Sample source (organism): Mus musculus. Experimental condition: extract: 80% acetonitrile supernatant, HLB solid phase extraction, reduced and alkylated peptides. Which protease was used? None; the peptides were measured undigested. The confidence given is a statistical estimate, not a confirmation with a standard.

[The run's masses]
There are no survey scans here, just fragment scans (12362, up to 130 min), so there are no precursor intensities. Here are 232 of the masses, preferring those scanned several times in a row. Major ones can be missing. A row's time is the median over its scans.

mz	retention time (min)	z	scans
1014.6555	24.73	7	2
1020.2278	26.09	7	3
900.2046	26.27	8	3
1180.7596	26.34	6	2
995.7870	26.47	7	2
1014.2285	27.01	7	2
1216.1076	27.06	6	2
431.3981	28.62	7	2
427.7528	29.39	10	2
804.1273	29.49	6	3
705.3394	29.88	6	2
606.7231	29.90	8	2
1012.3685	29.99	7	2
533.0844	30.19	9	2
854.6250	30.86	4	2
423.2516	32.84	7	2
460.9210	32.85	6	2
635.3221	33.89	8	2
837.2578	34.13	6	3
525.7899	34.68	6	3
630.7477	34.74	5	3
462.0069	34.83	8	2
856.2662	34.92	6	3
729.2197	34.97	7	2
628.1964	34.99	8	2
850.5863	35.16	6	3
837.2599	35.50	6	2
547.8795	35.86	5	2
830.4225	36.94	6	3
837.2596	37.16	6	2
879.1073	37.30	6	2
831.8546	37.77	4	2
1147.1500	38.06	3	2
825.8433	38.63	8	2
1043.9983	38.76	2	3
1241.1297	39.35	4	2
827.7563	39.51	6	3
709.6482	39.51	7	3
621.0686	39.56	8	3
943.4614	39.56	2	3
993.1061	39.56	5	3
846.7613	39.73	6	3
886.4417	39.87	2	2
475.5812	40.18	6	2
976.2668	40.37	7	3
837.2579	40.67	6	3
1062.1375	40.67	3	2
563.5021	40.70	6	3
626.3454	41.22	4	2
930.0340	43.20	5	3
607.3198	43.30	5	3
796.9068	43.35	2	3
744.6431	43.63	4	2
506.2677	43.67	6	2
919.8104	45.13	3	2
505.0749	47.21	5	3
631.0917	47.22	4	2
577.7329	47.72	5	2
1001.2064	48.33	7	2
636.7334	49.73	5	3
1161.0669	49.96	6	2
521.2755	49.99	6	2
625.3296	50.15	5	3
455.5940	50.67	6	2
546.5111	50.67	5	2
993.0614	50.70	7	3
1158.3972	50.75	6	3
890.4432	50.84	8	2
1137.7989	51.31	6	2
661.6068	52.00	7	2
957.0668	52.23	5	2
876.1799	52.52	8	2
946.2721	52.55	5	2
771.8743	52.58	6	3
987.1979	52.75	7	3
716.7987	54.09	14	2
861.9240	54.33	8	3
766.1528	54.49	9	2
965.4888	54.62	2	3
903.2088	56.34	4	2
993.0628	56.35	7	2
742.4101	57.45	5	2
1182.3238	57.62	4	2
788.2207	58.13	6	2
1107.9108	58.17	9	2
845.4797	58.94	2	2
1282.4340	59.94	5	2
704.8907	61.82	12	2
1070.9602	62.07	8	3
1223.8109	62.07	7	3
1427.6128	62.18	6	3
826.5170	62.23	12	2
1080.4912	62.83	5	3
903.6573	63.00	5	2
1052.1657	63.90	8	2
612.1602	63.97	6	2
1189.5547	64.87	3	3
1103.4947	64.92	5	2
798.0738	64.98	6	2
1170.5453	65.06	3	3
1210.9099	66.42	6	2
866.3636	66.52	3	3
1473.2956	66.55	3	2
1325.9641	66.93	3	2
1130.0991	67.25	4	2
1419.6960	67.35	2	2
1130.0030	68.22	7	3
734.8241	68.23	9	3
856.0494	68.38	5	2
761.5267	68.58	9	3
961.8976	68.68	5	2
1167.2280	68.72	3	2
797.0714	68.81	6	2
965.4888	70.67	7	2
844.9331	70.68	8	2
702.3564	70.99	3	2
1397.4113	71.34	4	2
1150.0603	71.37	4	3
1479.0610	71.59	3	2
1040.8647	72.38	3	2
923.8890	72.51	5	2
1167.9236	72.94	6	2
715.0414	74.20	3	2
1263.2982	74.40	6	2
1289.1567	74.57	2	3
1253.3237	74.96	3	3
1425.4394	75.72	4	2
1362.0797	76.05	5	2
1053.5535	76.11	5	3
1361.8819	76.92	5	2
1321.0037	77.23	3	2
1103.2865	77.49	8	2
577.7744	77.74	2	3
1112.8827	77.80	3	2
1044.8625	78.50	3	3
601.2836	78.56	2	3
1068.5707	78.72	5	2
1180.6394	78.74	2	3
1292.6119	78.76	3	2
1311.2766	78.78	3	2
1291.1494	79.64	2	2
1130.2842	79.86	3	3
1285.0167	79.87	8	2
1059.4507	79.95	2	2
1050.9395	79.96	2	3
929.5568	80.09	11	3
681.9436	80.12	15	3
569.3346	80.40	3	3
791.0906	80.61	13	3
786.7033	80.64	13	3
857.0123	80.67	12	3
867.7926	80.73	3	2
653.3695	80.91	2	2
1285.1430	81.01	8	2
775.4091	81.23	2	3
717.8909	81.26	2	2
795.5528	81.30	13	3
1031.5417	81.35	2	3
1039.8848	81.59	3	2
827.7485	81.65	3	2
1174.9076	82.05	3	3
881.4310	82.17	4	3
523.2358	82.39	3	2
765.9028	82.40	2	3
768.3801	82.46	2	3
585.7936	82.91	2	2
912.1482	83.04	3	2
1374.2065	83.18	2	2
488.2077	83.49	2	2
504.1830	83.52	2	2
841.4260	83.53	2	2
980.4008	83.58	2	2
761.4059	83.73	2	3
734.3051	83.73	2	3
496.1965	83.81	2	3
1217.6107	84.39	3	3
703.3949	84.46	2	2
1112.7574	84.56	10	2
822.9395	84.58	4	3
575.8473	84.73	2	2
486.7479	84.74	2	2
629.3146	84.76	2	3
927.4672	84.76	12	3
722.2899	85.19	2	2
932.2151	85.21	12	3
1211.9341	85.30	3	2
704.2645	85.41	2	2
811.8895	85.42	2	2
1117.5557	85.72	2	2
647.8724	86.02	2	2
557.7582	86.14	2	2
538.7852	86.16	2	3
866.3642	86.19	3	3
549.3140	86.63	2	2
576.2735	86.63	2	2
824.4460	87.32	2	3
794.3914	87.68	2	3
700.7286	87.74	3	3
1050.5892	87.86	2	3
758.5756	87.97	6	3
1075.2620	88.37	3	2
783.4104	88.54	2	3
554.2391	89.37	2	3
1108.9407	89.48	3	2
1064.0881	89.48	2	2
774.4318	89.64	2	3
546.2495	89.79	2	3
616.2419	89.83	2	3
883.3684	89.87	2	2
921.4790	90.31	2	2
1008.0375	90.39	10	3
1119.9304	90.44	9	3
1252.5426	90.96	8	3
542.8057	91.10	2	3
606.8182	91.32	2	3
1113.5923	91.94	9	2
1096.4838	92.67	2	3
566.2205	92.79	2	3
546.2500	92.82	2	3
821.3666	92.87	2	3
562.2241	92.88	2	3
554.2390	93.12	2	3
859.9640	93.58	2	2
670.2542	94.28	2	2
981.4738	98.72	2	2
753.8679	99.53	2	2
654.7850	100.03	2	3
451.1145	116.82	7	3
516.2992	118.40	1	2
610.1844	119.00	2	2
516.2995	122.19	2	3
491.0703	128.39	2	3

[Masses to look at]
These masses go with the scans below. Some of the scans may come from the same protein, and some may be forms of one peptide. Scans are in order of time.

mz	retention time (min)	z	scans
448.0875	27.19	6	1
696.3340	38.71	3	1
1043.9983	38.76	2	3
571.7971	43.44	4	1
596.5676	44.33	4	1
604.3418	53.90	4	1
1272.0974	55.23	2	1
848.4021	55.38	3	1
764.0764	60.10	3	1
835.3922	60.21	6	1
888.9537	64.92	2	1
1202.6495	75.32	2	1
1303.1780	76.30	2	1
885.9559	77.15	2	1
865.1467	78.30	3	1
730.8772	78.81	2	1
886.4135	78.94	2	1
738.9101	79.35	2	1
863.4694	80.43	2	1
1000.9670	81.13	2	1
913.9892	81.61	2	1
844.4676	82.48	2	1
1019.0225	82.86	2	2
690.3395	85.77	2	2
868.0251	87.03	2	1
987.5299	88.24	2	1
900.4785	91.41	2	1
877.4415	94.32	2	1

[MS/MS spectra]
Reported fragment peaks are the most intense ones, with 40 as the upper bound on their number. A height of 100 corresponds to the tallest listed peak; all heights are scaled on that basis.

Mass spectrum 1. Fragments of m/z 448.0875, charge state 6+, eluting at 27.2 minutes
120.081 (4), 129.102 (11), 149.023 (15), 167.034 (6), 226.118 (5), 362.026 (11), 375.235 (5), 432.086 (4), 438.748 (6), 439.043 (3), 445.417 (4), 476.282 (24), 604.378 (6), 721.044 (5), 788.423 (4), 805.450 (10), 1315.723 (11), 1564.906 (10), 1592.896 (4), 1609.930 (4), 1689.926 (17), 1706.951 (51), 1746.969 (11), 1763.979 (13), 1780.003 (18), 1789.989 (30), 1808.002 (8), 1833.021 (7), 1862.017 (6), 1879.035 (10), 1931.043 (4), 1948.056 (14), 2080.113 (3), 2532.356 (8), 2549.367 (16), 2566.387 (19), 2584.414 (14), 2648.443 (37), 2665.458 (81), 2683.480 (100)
Ion assignments: 375.235 -> y3 | 476.282 -> y4 | 604.378 -> y5 | 805.450 -> y7 | 438.748 -> y8++ | 2584.414 -> y21 | 1706.951 -> b13 | 1808.002 -> b14 | 1879.035 -> b15 | 2080.113 -> b17 | 788.423 -> y7-NH3 | 2566.387 -> y21-H2O | 1689.926 -> b13-NH3 | 1789.989 -> b14-H2O | 1862.017 -> b15-NH3 | 1948.056 -> b16-H2O | 1780.003 -> a14 | 2683.480 -> p
Suggested sequence: VQRLTYRRRLSYNTASNKTRLS - probable, 90%
From: Large ribosomal subunit protein eL34 (Rpl34, Q9D1R9)

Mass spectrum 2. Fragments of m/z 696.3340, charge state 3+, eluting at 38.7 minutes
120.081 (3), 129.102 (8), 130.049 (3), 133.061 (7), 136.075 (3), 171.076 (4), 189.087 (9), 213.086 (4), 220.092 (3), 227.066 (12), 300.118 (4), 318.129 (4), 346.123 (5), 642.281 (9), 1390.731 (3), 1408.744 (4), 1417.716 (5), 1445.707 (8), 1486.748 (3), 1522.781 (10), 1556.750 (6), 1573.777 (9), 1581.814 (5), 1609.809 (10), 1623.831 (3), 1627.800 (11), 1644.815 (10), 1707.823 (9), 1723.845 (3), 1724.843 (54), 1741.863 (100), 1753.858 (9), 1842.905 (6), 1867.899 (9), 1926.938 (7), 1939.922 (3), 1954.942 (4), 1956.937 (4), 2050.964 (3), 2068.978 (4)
Ion assignments: 133.061 -> y1 | 220.092 -> y2 | 642.281 -> y6 | 1486.748 -> y14 | 1573.777 -> y15 | 1644.815 -> y16 | 1741.863 -> y17 | 1842.905 -> y18 | 130.049 -> b1 | 346.123 -> b3 | 1445.707 -> b14 | 1753.858 -> b17 | 1867.899 -> b18 | 1954.942 -> b19 | 1556.750 -> y15-NH3 | 1627.800 -> y16-NH3 | 1723.845 -> y17-H2O | 1724.843 -> y17-NH3 | 1939.922 -> y19-H2O | 227.066 -> b2-H2O | 318.129 -> a3 | 1417.716 -> a14 | 1926.938 -> a19 | 171.076 -> int. ST-H2O | 189.087 -> int. ST | 120.081 -> immonium F
Suggested sequence: (+42.01)-SDTPASTFGGRRAVPPNNSN - secure, 99%
From: Coagulation factor XIII A chain (F13a1, Q8BH61)

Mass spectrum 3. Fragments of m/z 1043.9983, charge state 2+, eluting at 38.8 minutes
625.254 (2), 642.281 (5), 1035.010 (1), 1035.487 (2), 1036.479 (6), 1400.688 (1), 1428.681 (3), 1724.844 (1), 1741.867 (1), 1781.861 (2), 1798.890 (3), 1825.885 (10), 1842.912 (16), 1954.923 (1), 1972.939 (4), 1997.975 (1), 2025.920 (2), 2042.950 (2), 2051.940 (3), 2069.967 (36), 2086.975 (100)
Same neutral mass as scan 2, at another charge and at about the same time. The peaks in common include scan 2's b19, y6, y17 and y18.
Ion assignments: 642.281 -> y6 | 1741.867 -> y17 | 1842.912 -> y18 | 1954.923 -> b19 | 625.254 -> y6-NH3 | 1724.844 -> y17-NH3 | 1825.885 -> y18-NH3 | 1428.681 -> b14-NH3 | 1035.010 -> p-H2O++ | 1035.487 -> p-NH3++
Suggested sequence: (+42.01)-SDTPASTFGGRRAVPPNNSN - uncertain, 60% or another sequence or form - uncertain, 40%
From: Coagulation factor XIII A chain (F13a1, Q8BH61), if the peptide is right

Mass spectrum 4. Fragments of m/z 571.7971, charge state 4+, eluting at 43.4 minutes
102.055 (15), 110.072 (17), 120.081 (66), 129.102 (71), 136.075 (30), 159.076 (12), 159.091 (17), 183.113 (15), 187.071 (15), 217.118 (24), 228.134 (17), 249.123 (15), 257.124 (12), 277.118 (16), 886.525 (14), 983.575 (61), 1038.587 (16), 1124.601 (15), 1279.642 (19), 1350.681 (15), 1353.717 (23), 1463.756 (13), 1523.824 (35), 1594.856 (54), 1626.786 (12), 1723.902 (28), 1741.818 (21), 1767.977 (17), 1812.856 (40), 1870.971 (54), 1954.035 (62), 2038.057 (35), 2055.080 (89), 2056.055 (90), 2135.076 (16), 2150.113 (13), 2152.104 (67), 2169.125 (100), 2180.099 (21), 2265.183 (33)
Ion assignments: 1353.717 -> y12 | 1523.824 -> y14 | 1594.856 -> y15 | 1723.902 -> y16 | 1870.971 -> y17 | 228.134 -> b3 | 102.055 -> immonium E | 110.072 -> immonium H | 120.081 -> immonium F
Suggested sequence: AGVGEFEAGISKNGQTREHALL - probable, 90%
From: Elongation factor 1-alpha 1 (Eef1a1, P10126) (or a close relative)

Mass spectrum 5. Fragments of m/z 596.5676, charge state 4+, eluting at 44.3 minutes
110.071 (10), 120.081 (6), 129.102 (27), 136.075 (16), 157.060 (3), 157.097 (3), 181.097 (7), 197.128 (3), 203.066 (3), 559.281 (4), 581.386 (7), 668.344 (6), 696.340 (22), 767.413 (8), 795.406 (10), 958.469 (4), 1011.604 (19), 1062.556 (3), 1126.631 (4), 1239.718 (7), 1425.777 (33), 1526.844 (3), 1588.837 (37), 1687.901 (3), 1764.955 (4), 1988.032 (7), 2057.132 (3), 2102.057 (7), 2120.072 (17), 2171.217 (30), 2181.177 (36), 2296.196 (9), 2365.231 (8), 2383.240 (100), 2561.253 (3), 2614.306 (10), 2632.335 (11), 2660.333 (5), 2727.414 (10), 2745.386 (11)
Ion assignments: 1011.604 -> y8 | 1126.631 -> y9 | 1239.718 -> y10 | 1425.777 -> y12 | 1588.837 -> y13 | 1687.901 -> y14 | 2181.177 -> y18 | 2296.196 -> y19 | 203.066 -> b2 | 559.281 -> b5 | 696.340 -> b6 | 795.406 -> b7 | 958.469 -> b8 | 668.344 -> a6 | 767.413 -> a7 | 2383.240 -> p | 110.071 -> immonium H | 136.075 -> immonium Y
Suggested sequence: SDSLRHVYGELDLQIQRRPT - probable, 90%
From: Coagulation factor XIII A chain (F13a1, Q8BH61)

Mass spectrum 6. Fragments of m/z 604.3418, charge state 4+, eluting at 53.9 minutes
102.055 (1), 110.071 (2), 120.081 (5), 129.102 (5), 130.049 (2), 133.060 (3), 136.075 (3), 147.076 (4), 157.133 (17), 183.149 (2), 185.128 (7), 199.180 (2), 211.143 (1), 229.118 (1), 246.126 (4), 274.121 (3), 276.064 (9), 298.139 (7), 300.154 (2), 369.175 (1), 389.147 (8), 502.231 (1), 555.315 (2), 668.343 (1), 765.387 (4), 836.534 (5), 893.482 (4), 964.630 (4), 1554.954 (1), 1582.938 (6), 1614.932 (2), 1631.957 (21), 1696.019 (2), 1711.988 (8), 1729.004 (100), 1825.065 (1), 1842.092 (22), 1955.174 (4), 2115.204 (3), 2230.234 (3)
Ion assignments: 147.076 -> y1 | 836.534 -> y7 | 964.630 -> y8 | 1631.957 -> y14 | 1729.004 -> y15 | 1842.092 -> y16 | 1955.174 -> y17 | 2115.204 -> y18 | 2230.234 -> y19 | 185.128 -> b2 | 300.154 -> b3 | 130.049 -> y1-NH3 | 1614.932 -> y14-NH3 | 1711.988 -> y15-NH3 | 1825.065 -> y16-NH3 | 668.343 -> b6-H2O | 157.133 -> a2 | 183.149 -> int. LP-CO | 211.143 -> int. LP | 229.118 -> int. LD | 246.126 -> int. C(+57.02)I-CO | 274.121 -> int. C(+57.02)I | 276.064 -> int. DC(+57.02) | 389.147 -> int. LDC(+57.02) | 502.231 -> int. LDC(+57.02)I
Suggested sequence: ALDC(+57.02)ILPPTRPTDKPLRLPLQ - probable, 90%
From: Elongation factor 1-alpha 1 (Eef1a1, P10126)

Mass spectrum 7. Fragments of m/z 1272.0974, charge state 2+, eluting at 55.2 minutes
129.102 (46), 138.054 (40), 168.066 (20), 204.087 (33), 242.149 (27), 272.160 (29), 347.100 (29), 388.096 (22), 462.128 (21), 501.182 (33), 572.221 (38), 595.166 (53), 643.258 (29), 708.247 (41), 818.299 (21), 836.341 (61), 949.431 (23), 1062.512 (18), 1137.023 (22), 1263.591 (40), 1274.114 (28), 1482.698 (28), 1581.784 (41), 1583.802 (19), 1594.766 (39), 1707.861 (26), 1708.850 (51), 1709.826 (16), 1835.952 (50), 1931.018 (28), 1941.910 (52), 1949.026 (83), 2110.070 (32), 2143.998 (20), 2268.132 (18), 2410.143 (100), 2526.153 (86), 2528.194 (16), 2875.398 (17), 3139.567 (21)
Ion assignments: 595.166 -> y5 | 708.247 -> y6 | 836.341 -> y7 | 949.431 -> y8 | 1062.512 -> y9 | 1581.784 -> y13 | 1941.910 -> y17 | 2143.998 -> y19 | 272.160 -> b3 | 1594.766 -> b15 | 1707.861 -> b16 | 1835.952 -> b17 | 1949.026 -> b18 | 2410.143 -> b22 | 1931.018 -> b18-H2O | 1263.591 -> p-NH3++ | 242.149 -> int. IQ | 347.100 -> int. C(+57.02)GE | 462.128 -> int. C(+57.02)GED
Suggested sequence: SAIQSDTSGDYRTVLLKIC(+57.02)GEDD - probable, 90%
From: Annexin A3 (Anxa3, O35639)

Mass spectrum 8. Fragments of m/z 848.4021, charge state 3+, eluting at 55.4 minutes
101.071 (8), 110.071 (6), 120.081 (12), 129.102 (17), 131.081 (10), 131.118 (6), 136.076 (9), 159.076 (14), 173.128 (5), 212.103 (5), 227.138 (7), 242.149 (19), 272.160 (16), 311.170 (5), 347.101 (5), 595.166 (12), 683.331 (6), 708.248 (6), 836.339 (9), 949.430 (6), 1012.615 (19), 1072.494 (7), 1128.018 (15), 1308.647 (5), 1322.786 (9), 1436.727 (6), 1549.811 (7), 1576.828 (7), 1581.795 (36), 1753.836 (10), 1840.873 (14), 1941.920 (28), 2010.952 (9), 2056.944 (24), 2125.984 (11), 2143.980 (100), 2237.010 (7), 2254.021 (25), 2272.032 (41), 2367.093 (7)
The same neutral mass as scan 7, at another charge and at about the same time. Recurring here: scan 7's b3, y5, y6, y7, y8, y13, y17 and y19.
Ion assignments: 595.166 -> y5 | 708.248 -> y6 | 836.339 -> y7 | 949.430 -> y8 | 1581.795 -> y13 | 1753.836 -> y15 | 1840.873 -> y16 | 1941.920 -> y17 | 2056.944 -> y18 | 2143.980 -> y19 | 1072.494 -> y19++ | 2272.032 -> y20 | 159.076 -> b2 | 272.160 -> b3 | 2125.984 -> y19-H2O | 2254.021 -> y20-H2O | 1128.018 -> y20-NH3++ | 2367.093 -> y21-H2O | 131.081 -> a2 | 242.149 -> int. IQ | 347.101 -> int. C(+57.02)GE | 101.071 -> immonium Q | 136.076 -> immonium Y
Suggested sequence: SAIQSDTSGDYRTVLLKIC(+57.02)GEDD - secure, 99%
From: Annexin A3 (Anxa3, O35639)

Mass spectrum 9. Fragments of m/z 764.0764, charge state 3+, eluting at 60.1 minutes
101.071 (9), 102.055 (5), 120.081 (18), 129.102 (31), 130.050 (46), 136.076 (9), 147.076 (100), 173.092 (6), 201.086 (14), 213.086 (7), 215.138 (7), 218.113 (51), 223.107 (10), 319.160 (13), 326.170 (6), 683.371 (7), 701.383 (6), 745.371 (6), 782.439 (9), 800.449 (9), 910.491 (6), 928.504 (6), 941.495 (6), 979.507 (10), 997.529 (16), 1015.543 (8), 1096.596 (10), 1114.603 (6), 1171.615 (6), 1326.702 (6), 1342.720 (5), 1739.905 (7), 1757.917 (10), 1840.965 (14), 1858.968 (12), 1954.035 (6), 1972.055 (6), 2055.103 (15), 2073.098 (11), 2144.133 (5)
Ion assignments: 147.076 -> y1 | 218.113 -> y2 | 319.160 -> y3 | 701.383 -> b6 | 800.449 -> b7 | 928.504 -> b8 | 1015.543 -> b9 | 1114.603 -> b10 | 1342.720 -> b12 | 1757.917 -> b16 | 1858.968 -> b17 | 1972.055 -> b18 | 2073.098 -> b19 | 2144.133 -> b20 | 130.050 -> y1-NH3 | 201.086 -> y2-NH3 | 213.086 -> b2-H2O | 326.170 -> b3-H2O | 683.371 -> b6-H2O | 782.439 -> b7-H2O | 910.491 -> b8-H2O | 997.529 -> b9-H2O | 1096.596 -> b10-H2O | 1739.905 -> b16-H2O | 1840.965 -> b17-H2O | 1954.035 -> b18-H2O | 2055.103 -> b19-H2O | 102.055 -> a1 | 173.092 -> int. TA | 215.138 -> int. TL | 101.071 -> immonium Q
Suggested sequence: ETLKTQVQSVIDKASETLTAQ - secure, 99%
From: Apolipoprotein A-I (Apoa1, Q00623)

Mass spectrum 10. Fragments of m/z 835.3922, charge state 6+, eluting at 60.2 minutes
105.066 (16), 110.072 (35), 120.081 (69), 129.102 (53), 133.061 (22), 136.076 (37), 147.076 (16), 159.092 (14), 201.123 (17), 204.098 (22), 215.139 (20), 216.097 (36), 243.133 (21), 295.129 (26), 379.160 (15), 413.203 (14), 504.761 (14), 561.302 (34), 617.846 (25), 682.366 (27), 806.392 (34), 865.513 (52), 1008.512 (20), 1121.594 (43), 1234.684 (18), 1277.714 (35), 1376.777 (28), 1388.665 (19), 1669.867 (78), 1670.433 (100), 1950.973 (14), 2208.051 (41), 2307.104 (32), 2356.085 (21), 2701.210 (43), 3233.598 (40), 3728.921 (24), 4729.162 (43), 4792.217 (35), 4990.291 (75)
Ion assignments: no ion series assigned
Suggested sequence: unknown

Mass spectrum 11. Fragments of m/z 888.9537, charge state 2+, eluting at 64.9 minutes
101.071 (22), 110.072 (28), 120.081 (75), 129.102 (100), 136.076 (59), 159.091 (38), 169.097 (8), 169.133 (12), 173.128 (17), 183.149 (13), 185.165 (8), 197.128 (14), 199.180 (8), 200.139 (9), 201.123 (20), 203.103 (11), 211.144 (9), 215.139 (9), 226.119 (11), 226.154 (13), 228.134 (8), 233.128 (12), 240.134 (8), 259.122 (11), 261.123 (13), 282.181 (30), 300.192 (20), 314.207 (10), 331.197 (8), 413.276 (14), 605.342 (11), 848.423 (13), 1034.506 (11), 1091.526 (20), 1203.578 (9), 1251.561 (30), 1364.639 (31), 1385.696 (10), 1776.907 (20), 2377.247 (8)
Ion assignments: 605.342 -> y5 | 848.423 -> y7 | 1034.506 -> y8 | 1091.526 -> y9 | 1251.561 -> y10 | 1364.639 -> y11 | 300.192 -> b3 | 413.276 -> b4 | 1385.696 -> b12 | 169.097 -> b2-H2O | 282.181 -> b3-H2O | 1776.907 -> p | 314.207 -> int. SLL | 136.076 -> immonium Y | 159.091 -> immonium W
Suggested sequence: VSLLIC(+57.02)GWNEGRPYL - probable, 90%
From: Proteasome subunit alpha type-2 (Psma2, P49722)

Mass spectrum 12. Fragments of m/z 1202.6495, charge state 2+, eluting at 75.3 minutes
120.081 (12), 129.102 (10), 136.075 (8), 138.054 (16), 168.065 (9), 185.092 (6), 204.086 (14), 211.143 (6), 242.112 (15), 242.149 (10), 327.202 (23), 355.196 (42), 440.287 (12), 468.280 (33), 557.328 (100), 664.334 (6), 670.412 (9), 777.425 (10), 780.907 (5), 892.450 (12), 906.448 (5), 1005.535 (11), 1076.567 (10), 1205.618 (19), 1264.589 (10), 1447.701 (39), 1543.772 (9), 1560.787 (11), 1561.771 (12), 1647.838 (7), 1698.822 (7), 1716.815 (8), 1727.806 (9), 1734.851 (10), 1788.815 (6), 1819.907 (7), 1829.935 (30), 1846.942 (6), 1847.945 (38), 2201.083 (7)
Ion assignments: 557.328 -> y6 | 670.412 -> y7 | 664.334 -> b7 | 777.425 -> b8 | 892.450 -> b9 | 1005.535 -> b10 | 1076.567 -> b11 | 1205.618 -> b12 | 1447.701 -> b14 | 1560.787 -> b15 | 780.907 -> b15++ | 1647.838 -> b16 | 1734.851 -> b17 | 1847.945 -> b18 | 1543.772 -> b15-NH3 | 1829.935 -> b18-H2O | 185.092 -> int. PS | 211.143 -> int. LP | 242.112 -> int. PSG | 242.149 -> int. QL | 355.196 -> int. LPSG | 468.280 -> int. PSGLL
Suggested sequence: GLDALGHLDLAENQLSSLPSGLLA - probable, 90%
From: Leucine-rich HEV glycoprotein (Lrg1, Q91XL1)

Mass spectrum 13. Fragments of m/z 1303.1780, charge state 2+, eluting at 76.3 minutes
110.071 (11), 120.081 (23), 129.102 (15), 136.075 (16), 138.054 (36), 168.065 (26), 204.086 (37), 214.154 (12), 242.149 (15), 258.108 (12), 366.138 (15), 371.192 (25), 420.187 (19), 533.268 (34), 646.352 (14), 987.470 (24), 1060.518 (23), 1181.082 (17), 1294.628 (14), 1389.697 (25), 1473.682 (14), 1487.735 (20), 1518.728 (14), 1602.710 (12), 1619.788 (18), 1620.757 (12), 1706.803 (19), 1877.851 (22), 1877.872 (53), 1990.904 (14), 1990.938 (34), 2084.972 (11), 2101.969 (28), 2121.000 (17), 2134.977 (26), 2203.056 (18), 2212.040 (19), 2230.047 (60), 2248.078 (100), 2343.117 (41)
Ion assignments: 1487.735 -> y13 | 533.268 -> b5 | 646.352 -> b6 | 1389.697 -> b12 | 1518.728 -> b13 | 1619.788 -> b14 | 1706.803 -> b15 | 1877.872 -> b17 | 1990.938 -> b18 | 1060.518 -> b19++ | 2248.078 -> b20 | 1181.082 -> b21++ | 987.470 -> b9-H2O | 2101.969 -> b19-H2O | 2230.047 -> b20-H2O | 2343.117 -> b21-H2O | 1294.628 -> p-NH3++ | 214.154 -> int. QI-CO | 242.149 -> int. QI | 258.108 -> int. EQ | 371.192 -> int. QIE | 420.187 -> int. SGFQ | 120.081 -> immonium F
Suggested sequence: ISGFQIEETIDRETSGNLEQLLL - secure, 99%
From: Annexin A5 (Anxa5, P48036)

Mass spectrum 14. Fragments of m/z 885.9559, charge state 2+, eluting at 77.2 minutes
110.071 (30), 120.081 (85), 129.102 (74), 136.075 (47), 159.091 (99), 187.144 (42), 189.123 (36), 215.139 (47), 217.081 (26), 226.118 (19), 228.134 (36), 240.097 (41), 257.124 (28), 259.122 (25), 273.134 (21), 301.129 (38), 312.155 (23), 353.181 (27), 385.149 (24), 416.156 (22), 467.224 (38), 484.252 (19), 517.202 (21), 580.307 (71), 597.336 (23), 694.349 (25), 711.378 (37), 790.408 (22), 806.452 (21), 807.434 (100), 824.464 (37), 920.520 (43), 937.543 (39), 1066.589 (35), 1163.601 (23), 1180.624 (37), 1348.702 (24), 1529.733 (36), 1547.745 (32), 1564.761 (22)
Ion assignments: 189.123 -> y2 | 257.124 -> b2 | 484.252 -> b4 | 597.336 -> b5 | 711.378 -> b6 | 824.464 -> b7 | 937.543 -> b8 | 1066.589 -> b9 | 1180.624 -> b10 | 240.097 -> b2-NH3 | 353.181 -> b3-NH3 | 467.224 -> b4-NH3 | 580.307 -> b5-NH3 | 694.349 -> b6-NH3 | 806.452 -> b7-H2O | 807.434 -> b7-NH3 | 920.520 -> b8-NH3 | 1163.601 -> b10-NH3 | 1348.702 -> b11-H2O | 1564.761 -> b13-H2O | 187.144 -> int. TL-CO | 215.139 -> int. TL | 217.081 -> int. DT | 228.134 -> int. LN | 273.134 -> int. NW-CO | 301.129 -> int. NW | 416.156 -> int. NWD | 517.202 -> int. NWDT | 159.091 -> immonium W
Suggested sequence: QQLNLNLLENWDTLG - secure, 99%
From: Apolipoprotein A-I (Apoa1, Q00623)

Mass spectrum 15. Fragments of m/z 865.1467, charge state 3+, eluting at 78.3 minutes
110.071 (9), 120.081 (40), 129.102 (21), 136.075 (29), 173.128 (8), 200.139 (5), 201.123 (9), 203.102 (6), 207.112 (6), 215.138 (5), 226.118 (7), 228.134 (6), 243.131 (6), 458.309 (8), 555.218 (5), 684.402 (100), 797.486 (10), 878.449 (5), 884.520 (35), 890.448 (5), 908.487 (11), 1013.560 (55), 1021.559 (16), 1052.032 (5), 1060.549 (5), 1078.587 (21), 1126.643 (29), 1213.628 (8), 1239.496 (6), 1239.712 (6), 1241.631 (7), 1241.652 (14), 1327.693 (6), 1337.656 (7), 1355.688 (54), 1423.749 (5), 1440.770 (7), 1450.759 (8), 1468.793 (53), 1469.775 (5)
Ion assignments: 201.123 -> b2 | 908.487 -> b9 | 1021.559 -> b10 | 1078.587 -> b11 | 1241.652 -> b12 | 1355.688 -> b13 | 1468.793 -> b14 | 1450.759 -> b14-H2O | 1060.549 -> b20-NH3++ | 173.128 -> a2 | 1327.693 -> a13 | 110.071 -> immonium H | 136.075 -> immonium Y
Suggested sequence: SLGALHTLDLGYNLLESLPEGLLR-(-0.98) - favoured, 65% or another sequence or form - outside chance, 35%
From: Leucine-rich HEV glycoprotein (Lrg1, Q91XL1), if the peptide is right

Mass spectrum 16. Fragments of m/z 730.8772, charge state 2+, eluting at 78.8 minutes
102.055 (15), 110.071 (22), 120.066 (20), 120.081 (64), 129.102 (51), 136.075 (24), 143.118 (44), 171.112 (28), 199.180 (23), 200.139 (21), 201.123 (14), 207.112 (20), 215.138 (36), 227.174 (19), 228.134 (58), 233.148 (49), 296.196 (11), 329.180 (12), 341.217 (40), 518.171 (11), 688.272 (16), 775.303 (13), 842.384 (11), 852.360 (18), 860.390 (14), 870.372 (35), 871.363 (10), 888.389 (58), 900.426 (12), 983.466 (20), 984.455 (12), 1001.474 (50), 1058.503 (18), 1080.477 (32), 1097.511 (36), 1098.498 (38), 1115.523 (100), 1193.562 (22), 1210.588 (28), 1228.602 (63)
Ion assignments: 120.066 -> y1 | 233.148 -> y2 | 171.112 -> b2 | 228.134 -> b3 | 329.180 -> b4 | 688.272 -> b7 | 775.303 -> b8 | 888.389 -> b9 | 1001.474 -> b10 | 1115.523 -> b11 | 1228.602 -> b12 | 102.055 -> y1-H2O | 215.138 -> y2-H2O | 870.372 -> b9-H2O | 983.466 -> b10-H2O | 1097.511 -> b11-H2O | 1098.498 -> b11-NH3 | 1210.588 -> b12-H2O | 143.118 -> a2 | 200.139 -> a3 | 199.180 -> int. IL-CO | 201.123 -> int. SI | 227.174 -> int. IL | 341.217 -> int. ILN
Suggested sequence: GLGTDEDSILNLLT - secure, 99%
From: Annexin A5 (Anxa5, P48036)

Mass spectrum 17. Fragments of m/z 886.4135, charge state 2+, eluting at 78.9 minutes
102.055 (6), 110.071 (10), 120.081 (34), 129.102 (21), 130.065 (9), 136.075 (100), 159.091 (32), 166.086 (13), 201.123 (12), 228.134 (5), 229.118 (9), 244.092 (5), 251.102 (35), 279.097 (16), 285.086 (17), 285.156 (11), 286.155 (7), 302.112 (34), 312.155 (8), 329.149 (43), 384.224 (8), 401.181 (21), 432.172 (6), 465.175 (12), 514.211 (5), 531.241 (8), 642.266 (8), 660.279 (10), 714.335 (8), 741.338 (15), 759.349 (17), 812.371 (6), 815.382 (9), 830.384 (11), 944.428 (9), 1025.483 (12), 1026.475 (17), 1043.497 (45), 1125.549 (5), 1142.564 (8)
Ion assignments: 166.086 -> y1 | 329.149 -> y2 | 229.118 -> b2 | 660.279 -> b6 | 759.349 -> b7 | 830.384 -> b8 | 944.428 -> b9 | 1043.497 -> b10 | 1142.564 -> b11 | 312.155 -> b3-H2O | 514.211 -> b5-H2O | 642.266 -> b6-H2O | 741.338 -> b7-H2O | 812.371 -> b8-H2O | 1025.483 -> b10-H2O | 1026.475 -> b10-NH3 | 1125.549 -> b11-NH3 | 102.055 -> a1 | 201.123 -> a2 | 228.134 -> int. QV | 244.092 -> int. DQ | 251.102 -> int. DY-CO | 279.097 -> int. DY | 285.156 -> int. VAN | 286.155 -> int. VW | 302.112 -> int. WD | 384.224 -> int. VANV | 401.181 -> int. VWD | 432.172 -> int. TSDQ | 465.175 -> int. WDY | 120.081 -> immonium F | 136.075 -> immonium Y | 159.091 -> immonium W
Suggested sequence: EVTSDQVANVVWDYF - secure, 99%
From: Apolipoprotein A-IV (Apoa4, P06728)

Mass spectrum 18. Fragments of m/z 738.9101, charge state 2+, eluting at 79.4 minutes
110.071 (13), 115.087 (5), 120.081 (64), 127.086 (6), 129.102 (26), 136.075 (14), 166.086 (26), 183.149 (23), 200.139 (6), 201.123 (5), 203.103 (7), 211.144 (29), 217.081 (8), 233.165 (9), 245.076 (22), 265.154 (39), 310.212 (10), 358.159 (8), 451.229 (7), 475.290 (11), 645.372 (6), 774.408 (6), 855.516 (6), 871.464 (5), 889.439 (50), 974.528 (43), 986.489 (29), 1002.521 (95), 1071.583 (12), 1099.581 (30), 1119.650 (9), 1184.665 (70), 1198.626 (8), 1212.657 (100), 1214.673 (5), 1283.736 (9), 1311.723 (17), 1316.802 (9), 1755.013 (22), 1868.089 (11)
Ion assignments: 166.086 -> y1 | 265.154 -> y2 | 475.290 -> y4 | 1119.650 -> y9 | 245.076 -> b2 | 358.159 -> b3 | 774.408 -> b6 | 889.439 -> b7 | 1002.521 -> b8 | 1099.581 -> b9 | 1212.657 -> b10 | 1311.723 -> b11 | 217.081 -> a2 | 974.528 -> a8 | 1071.583 -> a9 | 1184.665 -> a10 | 1283.736 -> a11 | 183.149 -> int. LP-CO | 211.144 -> int. LP | 310.212 -> int. PIV | 120.081 -> immonium F
Suggested sequence: DEIFLRDLPIVF - secure, 99%
From: Transmembrane glycoprotein NMB (Gpnmb, Q99P91)

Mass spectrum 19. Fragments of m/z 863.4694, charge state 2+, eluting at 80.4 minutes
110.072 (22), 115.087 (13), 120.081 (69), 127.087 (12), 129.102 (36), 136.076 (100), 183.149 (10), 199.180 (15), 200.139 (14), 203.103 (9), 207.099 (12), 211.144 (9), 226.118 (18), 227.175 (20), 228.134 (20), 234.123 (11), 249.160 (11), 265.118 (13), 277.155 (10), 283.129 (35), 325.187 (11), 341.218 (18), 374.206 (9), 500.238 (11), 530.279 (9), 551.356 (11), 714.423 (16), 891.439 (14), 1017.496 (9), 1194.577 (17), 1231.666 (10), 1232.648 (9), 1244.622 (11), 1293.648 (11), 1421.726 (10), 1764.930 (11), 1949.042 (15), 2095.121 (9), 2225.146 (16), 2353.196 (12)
Ion assignments: 283.129 -> y2 | 227.175 -> b2 | 341.218 -> b3 | 551.356 -> b5 | 714.423 -> b6 | 1231.666 -> b11 | 265.118 -> y2-H2O | 199.180 -> a2 | 325.187 -> int. LNP | 374.206 -> int. PIY | 136.076 -> immonium Y
Suggested sequence: ILNPIYSITTDVLYT - probable, 90%
From: Heterogeneous nuclear ribonucleoprotein L (Hnrnpl, Q8R081)

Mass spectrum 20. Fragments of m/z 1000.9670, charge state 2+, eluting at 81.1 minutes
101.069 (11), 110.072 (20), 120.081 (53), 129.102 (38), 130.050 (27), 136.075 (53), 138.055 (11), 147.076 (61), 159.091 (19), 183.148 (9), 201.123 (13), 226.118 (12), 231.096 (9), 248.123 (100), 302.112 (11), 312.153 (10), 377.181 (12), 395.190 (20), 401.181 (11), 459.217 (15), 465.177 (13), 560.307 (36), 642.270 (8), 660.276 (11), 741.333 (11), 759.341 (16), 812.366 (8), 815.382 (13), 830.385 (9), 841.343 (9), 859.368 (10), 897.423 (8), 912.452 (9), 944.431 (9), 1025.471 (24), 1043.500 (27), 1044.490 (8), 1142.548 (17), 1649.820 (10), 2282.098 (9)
Compared with scan 17, the neutral mass is about 229.11 Da heavier. The peaks in common include that scan's b6, b7, b8, b9, b10 and b11. Shifted by that mass: scan 17's y1 to 395.190 (y3 here).
Ion assignments: 147.076 -> y1 | 248.123 -> y2 | 395.190 -> y3 | 859.368 -> y6 | 660.276 -> b6 | 759.341 -> b7 | 830.385 -> b8 | 944.431 -> b9 | 1043.500 -> b10 | 1142.548 -> b11 | 130.050 -> y1-NH3 | 231.096 -> y2-NH3 | 377.181 -> y3-H2O | 841.343 -> y6-H2O | 312.153 -> b3-H2O | 642.270 -> b6-H2O | 741.333 -> b7-H2O | 812.366 -> b8-H2O | 1025.471 -> b10-H2O | 201.123 -> a2 | 302.112 -> int. WD | 401.181 -> int. VWD | 465.177 -> int. WDY | 101.069 -> immonium Q | 120.081 -> immonium F | 136.075 -> immonium Y | 159.091 -> immonium W
Suggested sequence: EVTSDQVANVVWDYFTQ - secure, 99%
From: Apolipoprotein A-IV (Apoa4, P06728)

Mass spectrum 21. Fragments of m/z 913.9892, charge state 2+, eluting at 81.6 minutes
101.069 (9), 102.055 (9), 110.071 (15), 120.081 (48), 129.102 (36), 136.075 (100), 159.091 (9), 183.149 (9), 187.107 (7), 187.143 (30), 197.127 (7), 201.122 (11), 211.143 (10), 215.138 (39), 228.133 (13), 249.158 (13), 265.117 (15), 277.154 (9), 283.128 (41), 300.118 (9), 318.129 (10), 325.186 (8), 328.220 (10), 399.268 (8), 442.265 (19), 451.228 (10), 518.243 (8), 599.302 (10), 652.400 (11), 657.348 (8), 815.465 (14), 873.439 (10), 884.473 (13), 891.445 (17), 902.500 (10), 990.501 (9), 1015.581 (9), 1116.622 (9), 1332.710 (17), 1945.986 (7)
Relative to scan 19, the neutral mass is about 101.04 Da heavier. Shared peaks include that scan's y2. Moved by the same mass: scan 19's b2 to 328.220 (b3 here), b3 to 442.265 (b4 here), b5 to 652.400 (b6 here), b6 to 815.465 (b7 here), b11 to 1332.710 (b12 here).
Ion assignments: 283.128 -> y2 | 215.138 -> b2 | 328.220 -> b3 | 442.265 -> b4 | 652.400 -> b6 | 815.465 -> b7 | 902.500 -> b8 | 1015.581 -> b9 | 1116.622 -> b10 | 1332.710 -> b12 | 102.055 -> y1-H2O | 265.117 -> y2-H2O | 197.127 -> b2-H2O | 187.143 -> a2 | 183.149 -> int. PI-CO | 201.122 -> int. SI | 211.143 -> int. PI | 228.133 -> int. LN | 249.158 -> int. IY-CO | 277.154 -> int. IY | 300.118 -> int. TTD-H2O | 318.129 -> int. TTD | 325.186 -> int. LNP | 136.075 -> immonium Y
Suggested sequence: TILNPIYSITTDVLYT - secure, 99%
From: Heterogeneous nuclear ribonucleoprotein L (Hnrnpl, Q8R081)

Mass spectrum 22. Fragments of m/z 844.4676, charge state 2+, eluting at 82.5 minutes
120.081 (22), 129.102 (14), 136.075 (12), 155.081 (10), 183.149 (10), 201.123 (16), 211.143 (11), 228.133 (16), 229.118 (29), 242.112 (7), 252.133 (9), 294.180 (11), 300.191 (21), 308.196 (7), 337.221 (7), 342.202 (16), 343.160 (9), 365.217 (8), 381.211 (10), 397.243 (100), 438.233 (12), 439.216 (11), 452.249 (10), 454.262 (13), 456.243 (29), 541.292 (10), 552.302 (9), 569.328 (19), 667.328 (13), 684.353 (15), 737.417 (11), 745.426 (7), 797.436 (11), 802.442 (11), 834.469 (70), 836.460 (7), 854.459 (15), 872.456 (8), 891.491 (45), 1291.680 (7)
Ion assignments: 300.191 -> y3 | 397.243 -> y4 | 454.262 -> y5 | 541.292 -> y6 | 737.417 -> y8 | 834.469 -> y9 | 891.491 -> y10 | 229.118 -> b2 | 342.202 -> b3 | 456.243 -> b4 | 569.328 -> b5 | 684.353 -> b6 | 797.436 -> b7 | 854.459 -> b8 | 1291.680 -> b13 | 438.233 -> b4-H2O | 439.216 -> b4-NH3 | 552.302 -> b5-NH3 | 667.328 -> b6-NH3 | 201.123 -> a2 | 155.081 -> int. GP | 183.149 -> int. PL-CO | 211.143 -> int. PL | 228.133 -> int. LN | 242.112 -> int. SGP | 252.133 -> int. GPP | 294.180 -> int. PPV | 308.196 -> int. PPL | 343.160 -> int. NLD | 365.217 -> int. LGPP | 381.211 -> int. PPVS
Suggested sequence: DLLNLDLGPPVSGPPLA - secure, 99%
From: AP-1 complex subunit beta-1 (Ap1b1, O35643)

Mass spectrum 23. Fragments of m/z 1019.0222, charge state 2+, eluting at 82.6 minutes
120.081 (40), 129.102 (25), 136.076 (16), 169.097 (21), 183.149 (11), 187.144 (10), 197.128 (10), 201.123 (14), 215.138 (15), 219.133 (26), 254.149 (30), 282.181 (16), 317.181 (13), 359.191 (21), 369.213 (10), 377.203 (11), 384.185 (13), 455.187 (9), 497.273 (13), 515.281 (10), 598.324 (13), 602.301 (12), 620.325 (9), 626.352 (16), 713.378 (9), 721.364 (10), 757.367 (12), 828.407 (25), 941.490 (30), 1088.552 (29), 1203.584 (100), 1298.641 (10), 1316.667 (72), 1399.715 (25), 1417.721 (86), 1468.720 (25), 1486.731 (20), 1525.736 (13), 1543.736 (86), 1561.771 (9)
Ion assignments: 219.133 -> y2 | 377.203 -> y4 | 620.325 -> y7 | 721.364 -> y8 | 169.097 -> b2 | 282.181 -> b3 | 369.213 -> b4 | 626.352 -> b7 | 713.378 -> b8 | 828.407 -> b9 | 941.490 -> b10 | 1088.552 -> b11 | 1203.584 -> b12 | 1316.667 -> b13 | 1417.721 -> b14 | 1561.771 -> b16 | 201.123 -> y2-H2O | 359.191 -> y4-H2O | 515.281 -> y6-H2O | 1298.641 -> b13-H2O | 1399.715 -> b14-H2O | 1486.731 -> b15-H2O | 187.144 -> int. LT-CO | 197.128 -> int. LT-H2O | 215.138 -> int. LT | 120.081 -> immonium F
Suggested sequence: APISSGLSDLFDLTSGVGTLS - secure, 99%
From: AP-1 complex subunit beta-1 (Ap1b1, O35643)

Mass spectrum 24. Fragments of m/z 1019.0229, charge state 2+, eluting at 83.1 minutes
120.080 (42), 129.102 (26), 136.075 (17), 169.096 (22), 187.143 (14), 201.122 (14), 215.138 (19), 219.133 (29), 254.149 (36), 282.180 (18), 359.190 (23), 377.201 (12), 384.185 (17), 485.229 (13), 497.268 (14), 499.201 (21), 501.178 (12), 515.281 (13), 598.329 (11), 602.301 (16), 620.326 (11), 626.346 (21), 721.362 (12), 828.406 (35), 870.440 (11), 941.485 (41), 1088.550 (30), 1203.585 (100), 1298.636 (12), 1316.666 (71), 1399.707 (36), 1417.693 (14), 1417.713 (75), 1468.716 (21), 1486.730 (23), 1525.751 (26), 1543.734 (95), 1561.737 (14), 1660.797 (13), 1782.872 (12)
The same precursor as scan 23. The peaks in common include scan 23's b11, b12, b13, b14, y2, y4, y7 and y8.
Ion assignments: 219.133 -> y2 | 377.201 -> y4 | 620.326 -> y7 | 721.362 -> y8 | 169.096 -> b2 | 282.180 -> b3 | 626.346 -> b7 | 828.406 -> b9 | 941.485 -> b10 | 1088.550 -> b11 | 1203.585 -> b12 | 1316.666 -> b13 | 1417.713 -> b14 | 201.122 -> y2-H2O | 359.190 -> y4-H2O | 515.281 -> y6-H2O | 1399.707 -> b14-H2O | 1486.730 -> b15-H2O | 187.143 -> int. LT-CO | 215.138 -> int. LT | 120.080 -> immonium F
Suggested sequence: APISSGLSDLFDLTSGVGTLS - secure, 99%
From: AP-1 complex subunit beta-1 (Ap1b1, O35643)

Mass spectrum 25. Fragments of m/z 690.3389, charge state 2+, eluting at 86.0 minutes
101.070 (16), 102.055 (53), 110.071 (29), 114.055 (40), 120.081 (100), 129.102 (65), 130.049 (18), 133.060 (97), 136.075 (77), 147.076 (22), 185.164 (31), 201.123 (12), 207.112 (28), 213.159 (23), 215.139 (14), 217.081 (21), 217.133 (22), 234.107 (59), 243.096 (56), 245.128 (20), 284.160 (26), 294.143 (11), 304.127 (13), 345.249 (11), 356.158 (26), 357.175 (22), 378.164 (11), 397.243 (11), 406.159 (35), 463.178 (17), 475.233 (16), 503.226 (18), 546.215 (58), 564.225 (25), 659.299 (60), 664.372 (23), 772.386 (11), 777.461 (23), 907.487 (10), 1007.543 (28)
Ion assignments: 133.060 -> y1 | 234.107 -> y2 | 114.055 -> b1 | 243.096 -> b2 | 406.159 -> b3 | 463.178 -> b4 | 564.225 -> b5 | 217.081 -> y2-NH3 | 546.215 -> b5-H2O | 659.299 -> b6-H2O | 772.386 -> b7-H2O | 378.164 -> a3 | 215.139 -> int. TL | 357.175 -> int. LQD | 101.070 -> immonium Q | 102.055 -> immonium E | 136.075 -> immonium Y
Suggested sequence: (+42.01)-AEYGTLLQDLTN - secure, 99%
From: Astrocytic phosphoprotein PEA-15 (Pea15, Q62048)

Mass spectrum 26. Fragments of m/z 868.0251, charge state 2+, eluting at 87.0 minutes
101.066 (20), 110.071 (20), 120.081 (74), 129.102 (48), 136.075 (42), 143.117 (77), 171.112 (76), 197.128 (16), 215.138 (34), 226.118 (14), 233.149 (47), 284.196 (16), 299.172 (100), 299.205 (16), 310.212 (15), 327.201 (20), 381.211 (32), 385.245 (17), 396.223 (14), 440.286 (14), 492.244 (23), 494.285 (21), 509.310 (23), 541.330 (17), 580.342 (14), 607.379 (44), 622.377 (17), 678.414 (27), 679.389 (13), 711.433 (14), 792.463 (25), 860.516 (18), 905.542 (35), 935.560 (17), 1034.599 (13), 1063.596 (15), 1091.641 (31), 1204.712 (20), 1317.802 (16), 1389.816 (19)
Ion assignments: 233.149 -> y2 | 171.112 -> b2 | 299.172 -> b3 | 396.223 -> b4 | 679.389 -> b7 | 792.463 -> b8 | 905.542 -> b9 | 1063.596 -> b11 | 1389.816 -> b15 | 215.138 -> y2-H2O | 385.245 -> y4-H2O | 541.330 -> y6-H2O | 143.117 -> a2 | 197.128 -> int. PV | 226.118 -> int. QP | 284.196 -> int. GLL | 310.212 -> int. PVL | 327.201 -> int. LGVG | 381.211 -> int. PSPV | 607.379 -> int. PSPVLL
Suggested sequence: GIQPSPVLLASLGVGLLT - secure, 99%
From: NADH-cytochrome b5 reductase 1 (Cyb5r1, Q9DB73)

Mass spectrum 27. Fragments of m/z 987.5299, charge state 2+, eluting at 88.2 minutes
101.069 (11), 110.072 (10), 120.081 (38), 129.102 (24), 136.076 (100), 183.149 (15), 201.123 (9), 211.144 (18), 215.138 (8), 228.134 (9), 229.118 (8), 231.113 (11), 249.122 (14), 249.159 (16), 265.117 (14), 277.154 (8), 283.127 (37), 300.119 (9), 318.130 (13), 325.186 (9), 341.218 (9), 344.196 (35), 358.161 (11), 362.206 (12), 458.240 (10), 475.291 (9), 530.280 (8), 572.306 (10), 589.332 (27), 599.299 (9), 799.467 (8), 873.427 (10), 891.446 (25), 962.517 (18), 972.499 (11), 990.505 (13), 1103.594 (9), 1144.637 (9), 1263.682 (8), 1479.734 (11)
Against scan 21, this peptide measures about 147.08 Da heavier. Recurring here: that scan's y2. Shifted by that mass: that scan's b3 to 475.291 (b4 here), b4 to 589.332 (b5 here), b6 to 799.467 (b7 here), b10 to 1263.682 (b11 here).
Ion assignments: 283.127 -> y2 | 249.122 -> b2 | 362.206 -> b3 | 475.291 -> b4 | 589.332 -> b5 | 799.467 -> b7 | 962.517 -> b8 | 1263.682 -> b11 | 265.117 -> y2-H2O | 231.113 -> b2-H2O | 344.196 -> b3-H2O | 572.306 -> b5-NH3 | 1144.637 -> b10-H2O | 183.149 -> int. PI-CO | 201.123 -> int. SI | 211.144 -> int. PI | 215.138 -> int. TI | 228.134 -> int. LN | 249.159 -> int. IY-CO | 277.154 -> int. IY | 300.119 -> int. TTD-H2O | 318.130 -> int. TTD | 325.186 -> int. LNP | 341.218 -> int. ILN | 120.081 -> immonium F | 136.076 -> immonium Y
Suggested sequence: FTILNPIYSITTDVLYT - secure, 99%
From: Heterogeneous nuclear ribonucleoprotein L (Hnrnpl, Q8R081)

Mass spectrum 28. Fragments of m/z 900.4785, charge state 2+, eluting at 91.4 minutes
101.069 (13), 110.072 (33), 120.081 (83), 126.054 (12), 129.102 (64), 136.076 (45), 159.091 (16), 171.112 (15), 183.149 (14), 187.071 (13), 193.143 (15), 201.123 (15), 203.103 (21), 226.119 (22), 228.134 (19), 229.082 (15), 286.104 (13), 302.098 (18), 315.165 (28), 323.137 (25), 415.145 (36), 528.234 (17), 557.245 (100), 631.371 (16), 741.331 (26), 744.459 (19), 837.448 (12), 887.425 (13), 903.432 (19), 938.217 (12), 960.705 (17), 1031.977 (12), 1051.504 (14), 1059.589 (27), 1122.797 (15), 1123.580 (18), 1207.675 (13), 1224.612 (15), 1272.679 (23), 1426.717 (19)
Ion assignments: 631.371 -> y5 | 744.459 -> y6 | 1059.589 -> y9 | 229.082 -> b2 | 286.104 -> b3 | 415.145 -> b4 | 528.234 -> b5 | 741.331 -> b7 | 1426.717 -> b13
Suggested sequence: (+42.01)-ADGELNVDSLITRLLE - secure, 99%
From: Serine/threonine-protein phosphatase PP1-beta catalytic subunit (Ppp1cb, P62141)

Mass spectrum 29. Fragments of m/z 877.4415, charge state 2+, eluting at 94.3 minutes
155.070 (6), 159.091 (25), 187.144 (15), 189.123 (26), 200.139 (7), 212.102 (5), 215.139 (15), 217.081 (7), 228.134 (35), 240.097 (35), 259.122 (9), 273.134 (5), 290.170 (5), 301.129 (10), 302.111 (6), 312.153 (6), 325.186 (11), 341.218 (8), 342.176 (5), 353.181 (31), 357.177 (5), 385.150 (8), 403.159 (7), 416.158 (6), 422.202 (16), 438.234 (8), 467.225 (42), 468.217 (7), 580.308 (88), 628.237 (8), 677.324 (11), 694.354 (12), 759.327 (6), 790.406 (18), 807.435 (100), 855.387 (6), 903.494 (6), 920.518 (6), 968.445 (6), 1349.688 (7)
Compared with scan 14, the neutral mass is about 17.03 Da lighter. The peaks in common include that scan's y2. Moved by the same mass: scan 14's b2 to 240.097, b4 to 467.225, b5 to 580.308, b6 to 694.354, b7 to 807.435.
Ion assignments: 189.123 -> y2 | 290.170 -> y3 | 240.097 -> b2 | 353.181 -> b3 | 467.225 -> b4 | 580.308 -> b5 | 694.354 -> b6 | 807.435 -> b7 | 920.518 -> b8 | 1349.688 -> b11 | 677.324 -> b6-NH3 | 790.406 -> b7-NH3 | 903.494 -> b8-NH3 | 212.102 -> a2 | 325.186 -> a3 | 187.144 -> int. TL-CO | 200.139 -> int. LN-CO | 215.139 -> int. TL | 217.081 -> int. DT | 228.134 -> int. LN | 273.134 -> int. NW-CO | 301.129 -> int. NW | 302.111 -> int. WD | 341.218 -> int. LNL | 342.176 -> int. NLN | 357.177 -> int. LEN | 385.150 -> int. WDT-H2O | 403.159 -> int. WDT | 416.158 -> int. NWD | 159.091 -> immonium W
Suggested sequence: (-17.03)-QQLNLNLLENWDTLG - secure, 99%
From: Apolipoprotein A-I (Apoa1, Q00623)

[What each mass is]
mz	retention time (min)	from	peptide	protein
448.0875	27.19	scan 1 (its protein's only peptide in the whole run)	VQRLTYRRRLSYNTASNKTRLS	Rpl34 (rests on one peptide)
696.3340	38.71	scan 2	(+42.01)-SDTPASTFGGRRAVPPNNSN	F13a1
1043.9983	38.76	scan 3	(+42.01)-SDTPASTFGGRRAVPPNNSN (uncertain)	F13a1, if the peptide is right
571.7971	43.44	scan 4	AGVGEFEAGISKNGQTREHALL	Eef1a1 (or a close relative)
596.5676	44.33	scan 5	SDSLRHVYGELDLQIQRRPT	F13a1
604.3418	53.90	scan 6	ALDC(+57.02)ILPPTRPTDKPLRLPLQ	Eef1a1
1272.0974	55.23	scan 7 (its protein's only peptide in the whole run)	SAIQSDTSGDYRTVLLKIC(+57.02)GEDD	Anxa3 (rests on one peptide)
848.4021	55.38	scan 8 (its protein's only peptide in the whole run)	SAIQSDTSGDYRTVLLKIC(+57.02)GEDD	Anxa3 (rests on one peptide)
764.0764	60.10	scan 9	ETLKTQVQSVIDKASETLTAQ	Apoa1
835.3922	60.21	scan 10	unlabelled	-
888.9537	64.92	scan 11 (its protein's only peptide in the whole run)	VSLLIC(+57.02)GWNEGRPYL	Psma2 (rests on one peptide)
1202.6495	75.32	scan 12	GLDALGHLDLAENQLSSLPSGLLA	Lrg1
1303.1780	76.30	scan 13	ISGFQIEETIDRETSGNLEQLLL	Anxa5
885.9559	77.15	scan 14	QQLNLNLLENWDTLG	Apoa1
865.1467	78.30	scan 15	SLGALHTLDLGYNLLESLPEGLLR-(-0.98) (uncertain)	Lrg1, if the peptide is right
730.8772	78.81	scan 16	GLGTDEDSILNLLT	Anxa5
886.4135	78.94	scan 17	EVTSDQVANVVWDYF	Apoa4
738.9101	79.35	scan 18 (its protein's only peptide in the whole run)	DEIFLRDLPIVF	Gpnmb (rests on one peptide)
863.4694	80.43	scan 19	ILNPIYSITTDVLYT	Hnrnpl
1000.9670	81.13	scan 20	EVTSDQVANVVWDYFTQ	Apoa4
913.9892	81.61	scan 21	TILNPIYSITTDVLYT	Hnrnpl
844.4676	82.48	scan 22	DLLNLDLGPPVSGPPLA	Ap1b1
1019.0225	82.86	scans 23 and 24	APISSGLSDLFDLTSGVGTLS	Ap1b1
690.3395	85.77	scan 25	(+42.01)-AEYGTLLQDLTN	Pea15
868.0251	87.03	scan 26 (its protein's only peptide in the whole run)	GIQPSPVLLASLGVGLLT	Cyb5r1 (rests on one peptide)
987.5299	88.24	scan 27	FTILNPIYSITTDVLYT	Hnrnpl
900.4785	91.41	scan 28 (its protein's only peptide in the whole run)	(+42.01)-ADGELNVDSLITRLLE	Ppp1cb (rests on one peptide)
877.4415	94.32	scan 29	(-17.03)-QQLNLNLLENWDTLG	Apoa1

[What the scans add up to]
- Scans 2 and 5: 2 peptides of Coagulation factor XIII A chain (F13a1, Q8BH61). These scans cover residues 2-21 and 712-731 of its 732 residues. Scan 3 may belong here too.
- Scans 4 and 6: 2 peptides of Elongation factor 1-alpha 1 (Eef1a1, P10126). These scans cover residues 118-139 and 231-251 of its 462 residues. 1 of the peptides could also come from a close relative.
- Scans 9, 14 and 29: 2 peptides of Apolipoprotein A-I (Apoa1, Q00623). These scans cover residues 63-77 and 244-264 of its 264 residues.
- Scans 13 and 16: 2 peptides of Annexin A5 (Anxa5, P48036). These scans cover residues 28-41 and 214-236 of its 319 residues.
- Scans 17 and 20: 2 peptides of Apolipoprotein A-IV (Apoa4, P06728). These scans cover residues 21-37 of its 395 residues.
- Scans 19, 21 and 27: 3 peptides of Heterogeneous nuclear ribonucleoprotein L (Hnrnpl, Q8R081). These scans cover residues 194-210 of its 586 residues.
- Scans 22, 23 and 24: 2 peptides of AP-1 complex subunit beta-1 (Ap1b1, O35643). These scans cover residues 631-647 and 690-710 of its 943 residues.